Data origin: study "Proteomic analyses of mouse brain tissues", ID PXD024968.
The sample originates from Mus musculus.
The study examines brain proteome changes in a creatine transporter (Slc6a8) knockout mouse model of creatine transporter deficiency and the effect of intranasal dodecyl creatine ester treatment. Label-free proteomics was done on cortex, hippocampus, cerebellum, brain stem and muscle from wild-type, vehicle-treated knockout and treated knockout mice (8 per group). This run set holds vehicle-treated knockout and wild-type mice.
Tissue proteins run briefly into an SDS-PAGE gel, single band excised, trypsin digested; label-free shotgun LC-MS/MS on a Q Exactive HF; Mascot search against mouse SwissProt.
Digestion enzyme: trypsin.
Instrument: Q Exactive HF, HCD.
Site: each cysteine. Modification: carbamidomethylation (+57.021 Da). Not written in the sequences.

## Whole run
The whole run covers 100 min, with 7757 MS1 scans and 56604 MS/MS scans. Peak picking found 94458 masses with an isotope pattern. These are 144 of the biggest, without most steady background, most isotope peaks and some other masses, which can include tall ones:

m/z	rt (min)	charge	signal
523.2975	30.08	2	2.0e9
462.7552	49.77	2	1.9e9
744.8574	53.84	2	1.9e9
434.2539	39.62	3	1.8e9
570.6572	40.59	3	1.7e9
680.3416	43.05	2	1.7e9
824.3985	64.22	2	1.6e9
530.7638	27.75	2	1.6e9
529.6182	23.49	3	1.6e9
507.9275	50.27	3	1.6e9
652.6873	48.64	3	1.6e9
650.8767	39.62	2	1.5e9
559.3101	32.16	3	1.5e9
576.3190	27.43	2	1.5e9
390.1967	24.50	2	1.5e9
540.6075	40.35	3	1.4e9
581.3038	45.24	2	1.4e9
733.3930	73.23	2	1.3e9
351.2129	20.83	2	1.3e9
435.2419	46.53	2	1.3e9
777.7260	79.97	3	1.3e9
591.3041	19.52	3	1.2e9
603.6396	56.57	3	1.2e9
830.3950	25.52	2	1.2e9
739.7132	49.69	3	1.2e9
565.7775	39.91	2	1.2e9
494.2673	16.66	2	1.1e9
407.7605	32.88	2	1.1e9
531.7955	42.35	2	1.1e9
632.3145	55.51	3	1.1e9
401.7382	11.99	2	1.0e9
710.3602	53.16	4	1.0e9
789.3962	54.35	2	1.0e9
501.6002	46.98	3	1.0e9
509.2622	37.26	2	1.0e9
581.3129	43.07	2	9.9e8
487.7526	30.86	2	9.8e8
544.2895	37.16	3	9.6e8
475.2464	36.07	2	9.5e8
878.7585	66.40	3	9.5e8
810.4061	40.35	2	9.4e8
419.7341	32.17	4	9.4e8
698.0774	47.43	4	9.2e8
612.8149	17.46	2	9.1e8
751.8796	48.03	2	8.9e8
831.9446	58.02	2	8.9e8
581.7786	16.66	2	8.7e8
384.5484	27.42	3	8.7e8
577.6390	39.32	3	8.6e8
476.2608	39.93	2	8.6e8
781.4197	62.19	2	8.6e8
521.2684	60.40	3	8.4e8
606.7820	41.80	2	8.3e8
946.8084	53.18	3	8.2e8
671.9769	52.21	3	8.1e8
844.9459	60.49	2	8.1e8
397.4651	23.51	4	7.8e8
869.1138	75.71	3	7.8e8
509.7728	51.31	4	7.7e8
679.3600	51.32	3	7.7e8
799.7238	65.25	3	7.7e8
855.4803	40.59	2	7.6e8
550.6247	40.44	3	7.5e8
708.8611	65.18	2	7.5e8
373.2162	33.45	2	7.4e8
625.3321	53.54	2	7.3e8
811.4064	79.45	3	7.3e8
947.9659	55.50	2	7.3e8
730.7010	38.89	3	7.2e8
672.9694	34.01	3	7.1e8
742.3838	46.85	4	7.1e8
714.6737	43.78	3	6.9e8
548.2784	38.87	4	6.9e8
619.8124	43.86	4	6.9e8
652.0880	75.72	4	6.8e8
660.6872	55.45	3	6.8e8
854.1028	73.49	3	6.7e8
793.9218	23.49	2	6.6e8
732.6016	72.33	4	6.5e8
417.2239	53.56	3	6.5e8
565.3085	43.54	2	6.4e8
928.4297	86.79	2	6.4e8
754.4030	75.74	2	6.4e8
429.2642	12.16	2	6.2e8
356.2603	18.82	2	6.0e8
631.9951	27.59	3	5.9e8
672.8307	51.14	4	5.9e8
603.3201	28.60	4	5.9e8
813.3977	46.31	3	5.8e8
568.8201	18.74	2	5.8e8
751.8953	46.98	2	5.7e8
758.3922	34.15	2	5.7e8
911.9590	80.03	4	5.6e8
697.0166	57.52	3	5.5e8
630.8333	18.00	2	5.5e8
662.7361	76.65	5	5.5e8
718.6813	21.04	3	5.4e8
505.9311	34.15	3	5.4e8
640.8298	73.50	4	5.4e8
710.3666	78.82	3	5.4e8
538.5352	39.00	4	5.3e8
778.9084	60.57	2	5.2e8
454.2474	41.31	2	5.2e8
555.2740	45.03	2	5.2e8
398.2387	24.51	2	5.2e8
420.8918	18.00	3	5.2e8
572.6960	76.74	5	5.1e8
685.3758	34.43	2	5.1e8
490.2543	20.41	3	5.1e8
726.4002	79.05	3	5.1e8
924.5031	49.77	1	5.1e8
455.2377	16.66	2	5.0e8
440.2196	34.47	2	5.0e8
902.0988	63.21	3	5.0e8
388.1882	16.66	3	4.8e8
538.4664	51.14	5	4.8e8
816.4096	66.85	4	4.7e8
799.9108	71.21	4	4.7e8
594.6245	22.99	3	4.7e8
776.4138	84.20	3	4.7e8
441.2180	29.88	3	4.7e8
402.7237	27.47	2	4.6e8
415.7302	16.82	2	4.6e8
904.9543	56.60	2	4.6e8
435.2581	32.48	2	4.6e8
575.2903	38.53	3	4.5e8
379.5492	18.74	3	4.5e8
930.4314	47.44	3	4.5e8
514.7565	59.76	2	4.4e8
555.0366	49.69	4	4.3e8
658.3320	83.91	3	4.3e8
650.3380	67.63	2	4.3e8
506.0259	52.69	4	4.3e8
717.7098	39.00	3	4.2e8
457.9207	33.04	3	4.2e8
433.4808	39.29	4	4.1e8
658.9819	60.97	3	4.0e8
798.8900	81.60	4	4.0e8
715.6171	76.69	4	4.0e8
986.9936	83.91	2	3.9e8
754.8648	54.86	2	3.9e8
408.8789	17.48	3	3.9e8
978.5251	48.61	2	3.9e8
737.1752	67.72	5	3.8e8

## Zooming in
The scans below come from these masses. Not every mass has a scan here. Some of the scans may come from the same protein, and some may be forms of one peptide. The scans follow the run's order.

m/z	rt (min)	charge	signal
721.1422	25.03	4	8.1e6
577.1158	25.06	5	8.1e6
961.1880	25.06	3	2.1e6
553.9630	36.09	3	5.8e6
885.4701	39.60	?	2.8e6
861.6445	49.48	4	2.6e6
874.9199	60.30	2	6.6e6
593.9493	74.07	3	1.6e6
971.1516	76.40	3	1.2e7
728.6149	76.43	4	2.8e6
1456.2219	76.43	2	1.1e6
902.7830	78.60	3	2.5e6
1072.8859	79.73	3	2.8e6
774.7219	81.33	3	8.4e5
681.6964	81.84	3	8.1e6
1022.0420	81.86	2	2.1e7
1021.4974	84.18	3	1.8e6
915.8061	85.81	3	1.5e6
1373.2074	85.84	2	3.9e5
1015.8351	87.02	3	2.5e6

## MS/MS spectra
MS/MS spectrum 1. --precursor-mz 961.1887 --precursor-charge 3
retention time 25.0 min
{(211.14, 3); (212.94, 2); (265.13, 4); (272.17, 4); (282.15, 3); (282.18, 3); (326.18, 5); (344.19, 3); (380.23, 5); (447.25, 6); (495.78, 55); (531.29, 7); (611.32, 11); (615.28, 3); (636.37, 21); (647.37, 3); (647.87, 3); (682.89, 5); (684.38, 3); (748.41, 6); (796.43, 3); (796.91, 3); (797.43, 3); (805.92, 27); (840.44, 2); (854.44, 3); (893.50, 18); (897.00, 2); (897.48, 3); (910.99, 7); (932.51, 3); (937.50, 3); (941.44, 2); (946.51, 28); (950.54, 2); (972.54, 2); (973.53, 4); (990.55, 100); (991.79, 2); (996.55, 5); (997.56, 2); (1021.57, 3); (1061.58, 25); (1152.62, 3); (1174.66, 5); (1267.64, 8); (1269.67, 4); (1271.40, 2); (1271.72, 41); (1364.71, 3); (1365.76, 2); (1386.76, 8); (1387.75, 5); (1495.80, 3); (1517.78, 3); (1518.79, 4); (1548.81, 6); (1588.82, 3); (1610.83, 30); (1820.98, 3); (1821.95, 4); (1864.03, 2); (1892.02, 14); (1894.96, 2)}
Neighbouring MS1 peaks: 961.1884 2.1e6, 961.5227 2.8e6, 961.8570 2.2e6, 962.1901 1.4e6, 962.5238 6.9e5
Peak identities: y2 +PR 272.17, y5 +PQN 611.32, y7 +GK 796.43, y8 +P 893.50, y8++ 447.25, y9 +P 990.55, y9++ 495.78, y10 +A 1061.58, y10++ 531.29, y11 +I 1174.66, y12 +P 1271.72, y12++ 636.37, y13 +D 1386.76, y14 +M 1517.78, y15 +A 1588.82, y24++ 1269.67, b4 344.19, b7 +PSR 684.38, b10 +PSK 996.55, b13++ +PTV 647.37, b14++ +A 682.89, b15 +M 1495.80, b15++ 748.41, b16 +D 1610.83, b16++ 805.92, b17++ +P 854.44, b18 +I 1820.98, b18++ 910.99, b19 +A 1892.02, b19++ 946.51, y9-NH3 973.53, b4-H2O 326.18, b16-H2O++ 796.91, b19-H2O++ 937.50, internal-PI 211.14, internal-PIA 282.18, internal-PPGK 380.23, internal-PTVAMD 615.28, b13++ iso1 647.87, y14 iso1 1518.79
Hits:
- GTGKPSRPSKPTVAMDPIAPPGKPQNPR [near certain, 99%]
Source protein: Titin (Ttn, A2ASS6)

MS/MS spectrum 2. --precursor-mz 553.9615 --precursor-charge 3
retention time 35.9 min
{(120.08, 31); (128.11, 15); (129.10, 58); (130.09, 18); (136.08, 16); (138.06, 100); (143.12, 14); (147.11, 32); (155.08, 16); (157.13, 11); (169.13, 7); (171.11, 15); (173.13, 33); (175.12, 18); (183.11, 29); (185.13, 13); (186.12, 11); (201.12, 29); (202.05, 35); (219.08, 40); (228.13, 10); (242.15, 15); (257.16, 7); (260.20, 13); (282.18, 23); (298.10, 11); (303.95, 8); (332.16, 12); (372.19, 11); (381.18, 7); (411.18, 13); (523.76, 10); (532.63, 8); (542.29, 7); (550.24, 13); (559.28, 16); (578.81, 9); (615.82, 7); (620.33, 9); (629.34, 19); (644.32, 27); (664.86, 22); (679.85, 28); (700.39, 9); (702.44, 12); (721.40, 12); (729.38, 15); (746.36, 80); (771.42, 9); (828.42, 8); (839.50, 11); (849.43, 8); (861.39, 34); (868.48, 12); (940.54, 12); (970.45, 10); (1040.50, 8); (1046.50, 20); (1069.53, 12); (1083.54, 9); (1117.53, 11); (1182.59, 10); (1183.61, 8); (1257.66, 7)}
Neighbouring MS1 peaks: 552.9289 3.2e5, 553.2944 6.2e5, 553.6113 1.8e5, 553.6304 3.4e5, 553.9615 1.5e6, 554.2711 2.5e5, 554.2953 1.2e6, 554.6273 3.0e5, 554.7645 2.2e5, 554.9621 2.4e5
Peak identities: y1 +K 147.11, y2 +I 260.20, y6 702.44, y7 +H 839.50, y8 +T 940.54, y10++ +SE 578.81, y11++ +T 629.34, y12++ +A 664.86, y13++ +I 721.40, b2 +AM[Oxidation] 219.08, b3 +I 332.16, y1-H2O 129.10, y1-NH3 130.09, y11-H2O++ 620.33, b2-CH4SO 155.08, precursor-CH4SO+++ 532.63
Hits:
- AM[Oxidation]IATSETHTELVIK [near certain, 99%]
Source protein: Titin (Ttn, A2ASS6)
Probable co-eluting peptide: VTVAGLAGKDPVQCSR, 3+, precursor 553.29. Ions: y1 175.12, b2 201.12, y4 550.24, y6 746.36, y7 861.39, y9 1046.50

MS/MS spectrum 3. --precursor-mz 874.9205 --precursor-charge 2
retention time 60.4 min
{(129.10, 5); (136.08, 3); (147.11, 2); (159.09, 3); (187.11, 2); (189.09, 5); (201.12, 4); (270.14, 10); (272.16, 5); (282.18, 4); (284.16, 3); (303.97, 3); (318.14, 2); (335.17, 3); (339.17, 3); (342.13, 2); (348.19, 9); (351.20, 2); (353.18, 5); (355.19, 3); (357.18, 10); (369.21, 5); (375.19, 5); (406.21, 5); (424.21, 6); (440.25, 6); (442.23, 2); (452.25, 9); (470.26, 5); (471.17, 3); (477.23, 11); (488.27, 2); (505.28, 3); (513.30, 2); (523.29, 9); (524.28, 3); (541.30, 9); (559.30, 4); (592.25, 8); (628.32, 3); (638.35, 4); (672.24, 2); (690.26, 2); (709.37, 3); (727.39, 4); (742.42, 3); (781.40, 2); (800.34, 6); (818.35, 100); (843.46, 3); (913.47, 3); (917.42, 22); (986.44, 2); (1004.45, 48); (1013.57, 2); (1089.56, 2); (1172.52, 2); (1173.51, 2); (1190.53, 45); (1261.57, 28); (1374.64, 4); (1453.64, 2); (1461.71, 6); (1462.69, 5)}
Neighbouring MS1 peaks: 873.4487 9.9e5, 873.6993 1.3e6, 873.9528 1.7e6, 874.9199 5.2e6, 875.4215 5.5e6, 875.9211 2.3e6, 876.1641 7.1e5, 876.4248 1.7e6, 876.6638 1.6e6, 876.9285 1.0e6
Peak identities: y1 +K 147.11, y4 +GGS 348.19, y5 +E 477.23, y6 +D 592.25, y8 +PE 818.35, y9 +V 917.42, y10 +S 1004.45, y11 +W 1190.53, y12 +A 1261.57, b2 +TS 189.09, b4 +VS 375.19, b5 +L 488.27, b6 +A 559.30, y1-H2O 129.10, y8-H2O 800.34, y10-H2O 986.44, y11-H2O 1172.52, y11-NH3 1173.51, b3-H2O 270.14, b4-H2O 357.18, b5-H2O 470.26, b6-H2O 541.30, b9-H2O 913.47, internal-SV 187.11, internal-SL 201.12, internal-SLA 272.16, internal-SVP 284.16, internal-PED 342.13, internal-PEDE 471.17, imm. W 159.09
Hits:
- TSVSLAWSVPEDEGGSK [near certain, 99%]
Source protein: Titin (Ttn, A2ASS6)

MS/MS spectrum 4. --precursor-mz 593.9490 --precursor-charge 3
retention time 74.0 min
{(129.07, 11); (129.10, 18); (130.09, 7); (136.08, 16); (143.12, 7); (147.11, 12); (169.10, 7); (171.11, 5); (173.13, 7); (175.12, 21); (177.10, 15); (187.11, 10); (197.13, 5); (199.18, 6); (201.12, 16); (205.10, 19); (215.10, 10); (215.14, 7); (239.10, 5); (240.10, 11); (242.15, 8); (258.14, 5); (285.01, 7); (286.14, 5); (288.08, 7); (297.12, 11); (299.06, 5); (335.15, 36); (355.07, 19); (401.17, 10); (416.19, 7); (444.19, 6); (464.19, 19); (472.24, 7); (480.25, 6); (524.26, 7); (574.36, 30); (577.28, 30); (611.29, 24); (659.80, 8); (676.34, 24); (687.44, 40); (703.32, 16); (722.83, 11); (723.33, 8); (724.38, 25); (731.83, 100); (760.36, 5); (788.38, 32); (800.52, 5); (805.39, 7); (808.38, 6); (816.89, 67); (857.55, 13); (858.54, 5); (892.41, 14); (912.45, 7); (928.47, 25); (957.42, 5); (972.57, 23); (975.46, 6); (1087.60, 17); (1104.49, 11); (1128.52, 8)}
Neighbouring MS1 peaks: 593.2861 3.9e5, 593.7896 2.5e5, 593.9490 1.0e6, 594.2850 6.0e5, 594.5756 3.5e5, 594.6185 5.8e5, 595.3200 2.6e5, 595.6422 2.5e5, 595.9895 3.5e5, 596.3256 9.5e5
Peak identities: no assignments
Hits: not identified

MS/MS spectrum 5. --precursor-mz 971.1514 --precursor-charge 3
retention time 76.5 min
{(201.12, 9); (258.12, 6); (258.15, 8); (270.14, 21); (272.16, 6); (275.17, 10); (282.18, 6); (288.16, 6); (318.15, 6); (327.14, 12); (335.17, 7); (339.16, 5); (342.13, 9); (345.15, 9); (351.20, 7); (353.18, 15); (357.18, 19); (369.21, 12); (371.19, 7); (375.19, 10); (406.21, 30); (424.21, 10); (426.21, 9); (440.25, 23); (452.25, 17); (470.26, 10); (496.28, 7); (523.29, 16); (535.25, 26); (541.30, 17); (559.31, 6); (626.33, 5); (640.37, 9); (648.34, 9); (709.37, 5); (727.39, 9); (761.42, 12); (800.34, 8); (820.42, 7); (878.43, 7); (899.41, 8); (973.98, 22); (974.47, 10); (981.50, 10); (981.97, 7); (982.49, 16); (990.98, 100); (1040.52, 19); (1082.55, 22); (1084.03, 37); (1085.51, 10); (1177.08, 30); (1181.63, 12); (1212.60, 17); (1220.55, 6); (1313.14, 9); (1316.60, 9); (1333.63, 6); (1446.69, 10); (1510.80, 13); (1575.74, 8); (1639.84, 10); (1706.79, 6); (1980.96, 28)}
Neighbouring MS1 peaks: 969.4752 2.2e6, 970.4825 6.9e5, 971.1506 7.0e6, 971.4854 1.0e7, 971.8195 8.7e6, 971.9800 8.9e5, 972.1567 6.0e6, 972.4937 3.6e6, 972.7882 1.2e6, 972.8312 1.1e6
Compared with scan 3, this peptide measures about 1162.61 Da heavier. Shared peaks include that scan's b4 and b6. Shifted by that mass: scan 3's y4 to 1510.80 (y14 here), y5 to 1639.84 (y15 here), y8 to 1980.96 (y18 here).
Peak identities: y2 +QK 275.17, y3 +M 406.21, y4 +E 535.25, y5 +I 648.34, y6 +L 761.42, y8 +GY 981.50, y9 +T 1082.55, y10 +V 1181.63, y13++ +GSK 727.39, y14 +G 1510.80, y15 +E 1639.84, y15++ 820.42, y18 +PED 1980.96, y18++ 990.98, y19++ +V 1040.52, y20++ +S 1084.03, y21++ +W 1177.08, y22++ +A 1212.60, b3 +TSV 288.16, b4 +S 375.19, b6 +LA 559.31, y2-NH3 258.15, y18-H2O++ 981.97, b3-H2O 270.14, b4-H2O 357.18, b5-H2O 470.26, b6-H2O 541.30, internal-SL 201.12, internal-AW 258.12, internal-SLA 272.16, internal-AWS-H2O 327.14, internal-PED 342.13, internal-AWS 345.15
Hits:
- TSVSLAWSVPEDEGGSKVTGYLIEMQK [near certain, 99%]
Source protein: Titin (Ttn, A2ASS6)

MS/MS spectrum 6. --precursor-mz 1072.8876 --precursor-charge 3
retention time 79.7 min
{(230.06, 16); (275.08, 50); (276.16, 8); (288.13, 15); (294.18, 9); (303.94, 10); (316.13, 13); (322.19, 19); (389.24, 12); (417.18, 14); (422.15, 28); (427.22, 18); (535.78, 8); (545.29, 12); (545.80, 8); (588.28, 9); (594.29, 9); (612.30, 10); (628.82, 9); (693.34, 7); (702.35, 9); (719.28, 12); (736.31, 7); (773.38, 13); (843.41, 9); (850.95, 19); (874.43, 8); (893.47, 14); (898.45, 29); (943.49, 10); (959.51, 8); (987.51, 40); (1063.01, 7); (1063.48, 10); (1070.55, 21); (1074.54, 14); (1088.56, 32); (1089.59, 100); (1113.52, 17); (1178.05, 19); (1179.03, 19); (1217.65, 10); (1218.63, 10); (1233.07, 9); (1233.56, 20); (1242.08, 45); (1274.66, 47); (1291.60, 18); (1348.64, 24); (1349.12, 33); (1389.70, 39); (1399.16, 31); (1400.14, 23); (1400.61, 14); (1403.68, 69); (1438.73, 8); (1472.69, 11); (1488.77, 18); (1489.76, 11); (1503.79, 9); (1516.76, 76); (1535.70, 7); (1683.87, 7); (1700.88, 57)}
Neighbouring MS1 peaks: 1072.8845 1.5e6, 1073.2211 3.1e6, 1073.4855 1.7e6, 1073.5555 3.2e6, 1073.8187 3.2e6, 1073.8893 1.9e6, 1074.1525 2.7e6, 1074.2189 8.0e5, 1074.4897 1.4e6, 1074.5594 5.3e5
Peak identities: y2 +EK 276.16, y3 +I 389.24, y7 893.47, y9 +PV 1089.59, y9++ 545.29, y11 +GA 1217.65, y13 +DG 1389.70, y16 +PTI 1700.88, y16++ 850.95, b7 773.38, b8 +T 874.43, b9 +I 987.51, b10 +T 1088.56, b12 +WE 1403.68, b12++ 702.35, b13 +I 1516.76, y16-NH3 1683.87, b10-H2O 1070.55, b10-H2O++ 535.78, b11-H2O++ 628.82, b12-H2O++ 693.34, a13 1488.77, internal-TW 288.13, internal-WE 316.13, internal-TWE 417.18, internal-PTID 427.22
Hits:
- EVSRDSVTITWEIPTIDGGAPVNNYIIEK [very likely, 90%]
Source protein: Titin (Ttn, A2ASS6)

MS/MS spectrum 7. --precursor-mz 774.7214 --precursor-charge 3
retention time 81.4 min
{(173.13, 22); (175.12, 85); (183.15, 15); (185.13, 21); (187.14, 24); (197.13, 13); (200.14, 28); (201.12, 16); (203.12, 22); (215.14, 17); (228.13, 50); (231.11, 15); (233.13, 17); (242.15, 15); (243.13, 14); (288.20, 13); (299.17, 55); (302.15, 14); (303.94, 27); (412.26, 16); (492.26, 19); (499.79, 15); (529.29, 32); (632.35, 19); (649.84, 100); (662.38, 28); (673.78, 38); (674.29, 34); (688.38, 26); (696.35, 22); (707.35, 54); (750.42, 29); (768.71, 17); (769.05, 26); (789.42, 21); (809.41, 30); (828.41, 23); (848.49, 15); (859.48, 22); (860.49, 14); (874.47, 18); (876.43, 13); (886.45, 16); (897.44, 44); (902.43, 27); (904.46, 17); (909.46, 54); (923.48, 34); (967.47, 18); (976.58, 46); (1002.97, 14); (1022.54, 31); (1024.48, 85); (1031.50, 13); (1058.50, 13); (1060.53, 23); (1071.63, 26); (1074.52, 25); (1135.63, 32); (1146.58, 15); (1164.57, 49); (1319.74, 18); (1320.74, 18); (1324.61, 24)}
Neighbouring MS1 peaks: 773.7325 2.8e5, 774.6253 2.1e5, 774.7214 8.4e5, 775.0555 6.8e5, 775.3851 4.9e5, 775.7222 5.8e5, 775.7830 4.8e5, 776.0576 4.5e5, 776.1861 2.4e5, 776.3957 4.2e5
Peak identities: y1 +R 175.12, y6 750.42, y8 +IL 976.58, y12++ 649.84, y13++ +D 707.35, y17++ 897.44, b4 529.29, b8 909.46, b9 +D 1024.48, b13++ 673.78, b20++ 1074.52, precursor-H2O+++ 768.71, precursor-H2O+++ iso1 769.05
Hits:
- VSWRPPADDGGADILGYILER, carrying a sodium ion in place of a proton (+21.982 Da) at an undetermined site [toss-up, 40%]
Source protein: Titin (Ttn, A2ASS6), if the peptide is right

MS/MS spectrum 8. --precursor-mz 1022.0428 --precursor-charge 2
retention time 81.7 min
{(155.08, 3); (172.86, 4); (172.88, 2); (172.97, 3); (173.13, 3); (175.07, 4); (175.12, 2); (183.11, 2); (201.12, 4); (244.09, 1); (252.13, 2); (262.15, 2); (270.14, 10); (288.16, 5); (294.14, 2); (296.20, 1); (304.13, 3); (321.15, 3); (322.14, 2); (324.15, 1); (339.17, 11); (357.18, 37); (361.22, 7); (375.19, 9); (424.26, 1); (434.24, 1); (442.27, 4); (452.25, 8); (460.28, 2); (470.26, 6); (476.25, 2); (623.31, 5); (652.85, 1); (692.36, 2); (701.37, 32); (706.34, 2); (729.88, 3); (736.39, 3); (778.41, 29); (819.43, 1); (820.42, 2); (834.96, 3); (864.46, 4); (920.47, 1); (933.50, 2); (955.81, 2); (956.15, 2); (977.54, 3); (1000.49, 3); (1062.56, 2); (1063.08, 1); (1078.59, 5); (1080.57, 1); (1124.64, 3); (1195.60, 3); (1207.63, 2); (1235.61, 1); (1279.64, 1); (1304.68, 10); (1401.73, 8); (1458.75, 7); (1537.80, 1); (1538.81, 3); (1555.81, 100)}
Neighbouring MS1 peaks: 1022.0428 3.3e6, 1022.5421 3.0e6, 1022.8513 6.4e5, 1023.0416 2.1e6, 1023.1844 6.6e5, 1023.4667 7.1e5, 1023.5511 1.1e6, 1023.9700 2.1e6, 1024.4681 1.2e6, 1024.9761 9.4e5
Peak identities: y1 +R 175.12, y2 +S 262.15, y3 +V 361.22, y4 +D 476.25, y5 +F 623.31, y6 +I 736.39, y7 +Q 864.46, y8 +L 977.54, y9 +T 1078.59, y10 +E 1207.63, y11 +P 1304.68, y11++ 652.85, y12 +P 1401.73, y12++ 701.37, y13 +G 1458.75, y13++ 729.88, y14 +P 1555.81, y14++ 778.41, y15++ +I 834.96, b2 +SS 175.07, b3 +I 288.16, b4 +S 375.19, y12-H2O++ 692.36, y14-H2O 1537.80, b3-H2O 270.14, b4-H2O 357.18, b5-H2O 470.26, internal-PG 155.08, internal-SI-CO 173.13, internal-SI-H2O 183.11, internal-SI 201.12, internal-PGP 252.13, internal-PPE 324.15
Hits:
- SSISIPGPPETLQIFDVSR [near certain, 99%]
Source protein: Titin (Ttn, A2ASS6)

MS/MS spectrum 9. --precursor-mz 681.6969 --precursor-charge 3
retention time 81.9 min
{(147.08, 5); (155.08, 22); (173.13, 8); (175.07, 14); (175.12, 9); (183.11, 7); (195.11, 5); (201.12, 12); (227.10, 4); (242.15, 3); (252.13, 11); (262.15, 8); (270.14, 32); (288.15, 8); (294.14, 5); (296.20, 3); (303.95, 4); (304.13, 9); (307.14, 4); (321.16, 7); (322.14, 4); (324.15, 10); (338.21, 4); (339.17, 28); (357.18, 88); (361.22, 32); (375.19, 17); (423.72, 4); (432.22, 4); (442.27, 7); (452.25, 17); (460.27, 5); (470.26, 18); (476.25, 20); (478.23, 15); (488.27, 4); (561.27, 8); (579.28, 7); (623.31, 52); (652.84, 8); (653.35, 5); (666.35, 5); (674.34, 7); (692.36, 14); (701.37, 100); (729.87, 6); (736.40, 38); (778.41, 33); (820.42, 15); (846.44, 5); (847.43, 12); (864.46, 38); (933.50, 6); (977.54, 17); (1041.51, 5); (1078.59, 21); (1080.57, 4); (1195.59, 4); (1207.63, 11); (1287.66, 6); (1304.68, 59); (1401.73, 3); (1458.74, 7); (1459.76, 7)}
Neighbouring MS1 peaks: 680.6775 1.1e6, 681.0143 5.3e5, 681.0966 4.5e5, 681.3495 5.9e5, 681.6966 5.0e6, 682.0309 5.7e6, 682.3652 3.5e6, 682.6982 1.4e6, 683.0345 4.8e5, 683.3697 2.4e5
The same neutral mass as scan 8, in a different charge state and at about the same time. Shared peaks include scan 8's y9, y10, y11, y11++, y12, y12++, y13++ and y14++.
Peak identities: y1 +R 175.12, y2 +S 262.15, y3 +V 361.22, y4 +D 476.25, y5 +F 623.31, y6 +I 736.40, y7 +Q 864.46, y8 +L 977.54, y9 +T 1078.59, y10 +E 1207.63, y11 +P 1304.68, y11++ 652.84, y12 +P 1401.73, y12++ 701.37, y13++ +G 729.87, y14++ +P 778.41, b2 +SS 175.07, b3 +I 288.15, b4 +S 375.19, b5 +I 488.27, y7-H2O 846.44, y7-NH3 847.43, y7-H2O++ 423.72, y11-NH3 1287.66, y12-H2O++ 692.36, b3-H2O 270.14, b4-H2O 357.18, b5-H2O 470.26, a2 147.08, a5 460.27, internal-PG 155.08, internal-SI-CO 173.13, internal-SI-H2O 183.11, internal-PP 195.11, internal-SI 201.12, internal-PE 227.10, internal-LQ 242.15, internal-PGP 252.13, internal-PPE 324.15, internal-PGPPE 478.23, internal-PGPPET 579.28, internal-PPETLQ 666.35
Hits:
- SSISIPGPPETLQIFDVSR [near certain, 99%]
Source protein: Titin (Ttn, A2ASS6)

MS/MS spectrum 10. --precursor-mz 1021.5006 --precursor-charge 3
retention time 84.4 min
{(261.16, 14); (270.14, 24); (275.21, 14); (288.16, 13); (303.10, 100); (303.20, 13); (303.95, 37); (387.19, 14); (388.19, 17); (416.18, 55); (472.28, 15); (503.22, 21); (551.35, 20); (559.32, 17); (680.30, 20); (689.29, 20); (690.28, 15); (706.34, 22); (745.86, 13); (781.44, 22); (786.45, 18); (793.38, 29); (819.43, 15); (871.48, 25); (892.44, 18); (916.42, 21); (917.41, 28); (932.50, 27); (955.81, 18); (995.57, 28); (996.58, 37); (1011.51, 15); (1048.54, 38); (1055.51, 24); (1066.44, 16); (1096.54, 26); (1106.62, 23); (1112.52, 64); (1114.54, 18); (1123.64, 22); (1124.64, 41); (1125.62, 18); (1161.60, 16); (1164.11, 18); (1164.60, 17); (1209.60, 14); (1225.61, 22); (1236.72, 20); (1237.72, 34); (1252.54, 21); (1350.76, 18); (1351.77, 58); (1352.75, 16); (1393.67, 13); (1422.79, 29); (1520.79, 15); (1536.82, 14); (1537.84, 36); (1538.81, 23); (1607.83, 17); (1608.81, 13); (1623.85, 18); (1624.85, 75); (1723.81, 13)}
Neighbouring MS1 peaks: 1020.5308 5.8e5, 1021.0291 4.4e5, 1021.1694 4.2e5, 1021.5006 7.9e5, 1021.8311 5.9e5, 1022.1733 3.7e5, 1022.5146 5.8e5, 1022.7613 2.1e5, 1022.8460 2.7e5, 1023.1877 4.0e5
Peak identities: y5 680.30, y6 +L 793.38, y7 +V 892.44, y8 +Y 1055.51, y9 +G 1112.52, y10 +I 1225.61, b3 +SIS 288.16, b5 +LA 472.28, b12 1393.67, b16 1723.81, y3-NH3 387.19, y6-H2O++ 388.19, y9-CH4SO 1048.54, b3-H2O 270.14, b14-NH3++ 745.86
Hits:
- SISLAWTKPMYDGGTDIIGYVLEM[Oxidation]QEK picked at isotope +1 [very likely, 90%]
Source protein: Titin (Ttn, A2ASS6)

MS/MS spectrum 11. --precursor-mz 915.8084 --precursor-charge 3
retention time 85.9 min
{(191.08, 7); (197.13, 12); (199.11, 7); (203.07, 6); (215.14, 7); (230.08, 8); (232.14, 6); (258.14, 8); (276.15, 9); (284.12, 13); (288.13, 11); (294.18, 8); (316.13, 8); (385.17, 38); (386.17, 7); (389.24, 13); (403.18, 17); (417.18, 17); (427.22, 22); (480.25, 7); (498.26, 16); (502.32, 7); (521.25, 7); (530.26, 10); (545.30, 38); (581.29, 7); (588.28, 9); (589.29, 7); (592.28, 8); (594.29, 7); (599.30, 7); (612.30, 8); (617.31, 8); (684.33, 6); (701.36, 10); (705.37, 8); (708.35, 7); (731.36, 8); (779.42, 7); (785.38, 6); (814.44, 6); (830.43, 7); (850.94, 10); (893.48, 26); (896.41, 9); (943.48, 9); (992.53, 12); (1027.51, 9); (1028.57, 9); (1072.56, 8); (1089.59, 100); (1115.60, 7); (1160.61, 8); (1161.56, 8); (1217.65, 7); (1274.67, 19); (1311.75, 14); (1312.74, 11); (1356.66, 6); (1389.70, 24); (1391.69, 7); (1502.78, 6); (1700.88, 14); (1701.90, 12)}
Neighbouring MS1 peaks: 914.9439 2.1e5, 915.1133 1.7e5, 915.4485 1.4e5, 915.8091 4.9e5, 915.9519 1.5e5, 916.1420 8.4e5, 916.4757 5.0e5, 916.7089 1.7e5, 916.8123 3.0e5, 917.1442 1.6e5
Compared with scan 6, this peptide measures about 471.24 Da lighter. The peaks in common include that scan's y3, y7, y9, y9++, y11, y13, y16 and y16++. Shifted by that mass: that scan's b10 to 617.31 (b6 here).
Peak identities: y2 +EK 276.15, y3 +I 389.24, y4 +I 502.32, y6 +NY 779.42, y7 +N 893.48, y8 +V 992.53, y9 +P 1089.59, y9++ 545.30, y10 +A 1160.61, y11 +G 1217.65, y12 +G 1274.67, y13 +D 1389.70, y14 +I 1502.78, y16 +PT 1700.88, y16++ 850.94, b2 +DS 203.07, b4 +VT 403.18, b6 +IT 617.31, y2-H2O 258.14, y9-NH3 1072.56, b3-H2O 284.12, b4-H2O 385.17, b5-H2O 498.26, b6-H2O 599.30, b7-H2O 785.38, b9-H2O 1027.51, internal-PV 197.13, internal-PT 199.11, internal-TI 215.14, internal-DGG 230.08, internal-TW 288.13, internal-WE 316.13, internal-TWE 417.18, internal-PTID 427.22, internal-ITWE 530.26, internal-PVNNY 588.28, internal-PVNNYI 701.36
Hits:
- DSVTITWEIPTIDGGAPVNNYIIEK [near certain, 99%]
Source protein: Titin (Ttn, A2ASS6)

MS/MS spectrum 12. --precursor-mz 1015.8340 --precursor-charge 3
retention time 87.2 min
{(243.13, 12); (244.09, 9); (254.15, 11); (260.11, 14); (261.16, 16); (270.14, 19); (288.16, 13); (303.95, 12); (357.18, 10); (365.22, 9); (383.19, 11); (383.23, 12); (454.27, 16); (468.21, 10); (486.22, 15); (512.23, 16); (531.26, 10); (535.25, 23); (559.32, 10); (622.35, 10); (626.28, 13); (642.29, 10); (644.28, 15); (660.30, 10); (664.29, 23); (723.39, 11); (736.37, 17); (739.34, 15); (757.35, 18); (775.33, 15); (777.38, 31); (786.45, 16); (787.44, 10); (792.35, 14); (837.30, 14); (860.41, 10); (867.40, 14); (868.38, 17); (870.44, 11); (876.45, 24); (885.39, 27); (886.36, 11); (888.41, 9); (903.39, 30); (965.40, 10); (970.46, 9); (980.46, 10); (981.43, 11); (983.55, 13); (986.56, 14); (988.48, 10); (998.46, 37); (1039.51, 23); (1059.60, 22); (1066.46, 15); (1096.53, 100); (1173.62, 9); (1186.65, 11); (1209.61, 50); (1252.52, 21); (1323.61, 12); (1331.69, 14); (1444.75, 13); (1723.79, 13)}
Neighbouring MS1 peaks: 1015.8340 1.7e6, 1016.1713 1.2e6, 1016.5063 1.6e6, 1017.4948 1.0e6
Peak identities: y4 535.25, y5 +E 664.29, y6 +L 777.38, y7 +V 876.45, y8 +Y 1039.51, y9 +G 1096.53, y10 +I 1209.61, b3 +SIS 288.16, b16 1723.79, b3-H2O 270.14, b4-H2O 383.23, b5-H2O 454.27
Hits:
- SISLAWTKPMYDGGTDIIGYVLEMQEK [very likely, 90%]
Source protein: Titin (Ttn, A2ASS6)

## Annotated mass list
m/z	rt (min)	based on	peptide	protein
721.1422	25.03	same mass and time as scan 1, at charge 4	GTGKPSRPSKPTVAMDPIAPPGKPQNPR	Ttn
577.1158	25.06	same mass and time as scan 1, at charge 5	GTGKPSRPSKPTVAMDPIAPPGKPQNPR	Ttn
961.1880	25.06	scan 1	GTGKPSRPSKPTVAMDPIAPPGKPQNPR	Ttn
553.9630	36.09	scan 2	AM[Oxidation]IATSETHTELVIK	Ttn
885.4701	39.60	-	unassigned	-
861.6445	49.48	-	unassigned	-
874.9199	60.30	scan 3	TSVSLAWSVPEDEGGSK	Ttn
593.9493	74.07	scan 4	unassigned	-
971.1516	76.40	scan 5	TSVSLAWSVPEDEGGSKVTGYLIEMQK	Ttn
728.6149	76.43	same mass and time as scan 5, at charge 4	TSVSLAWSVPEDEGGSKVTGYLIEMQK	Ttn
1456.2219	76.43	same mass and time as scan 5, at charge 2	TSVSLAWSVPEDEGGSKVTGYLIEMQK	Ttn
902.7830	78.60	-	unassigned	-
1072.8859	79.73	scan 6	EVSRDSVTITWEIPTIDGGAPVNNYIIEK	Ttn
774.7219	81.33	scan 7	VSWRPPADDGGADILGYILER plus a sodium ion in place of a proton (+21.982 Da), site not determined (only a guess)	Ttn, if the peptide is right
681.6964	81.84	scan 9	SSISIPGPPETLQIFDVSR	Ttn
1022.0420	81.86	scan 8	SSISIPGPPETLQIFDVSR	Ttn
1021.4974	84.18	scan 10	SISLAWTKPMYDGGTDIIGYVLEM[Oxidation]QEK picked at isotope +1	Ttn
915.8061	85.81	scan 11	DSVTITWEIPTIDGGAPVNNYIIEK	Ttn
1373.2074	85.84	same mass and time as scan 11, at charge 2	DSVTITWEIPTIDGGAPVNNYIIEK	Ttn
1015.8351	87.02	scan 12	SISLAWTKPMYDGGTDIIGYVLEMQEK	Ttn

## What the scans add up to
- Scans 1, 2, 3, 5, 6, 8, 9, 10, 11 and 12: 8 peptides of Titin (Ttn, A2ASS6). These scans cover residues 31146-31172, 31337-31365, 31716-31734, 31802-31829, 31836-31862 and 31970-31984 of its 35213 residues. Scan 7 may belong here too.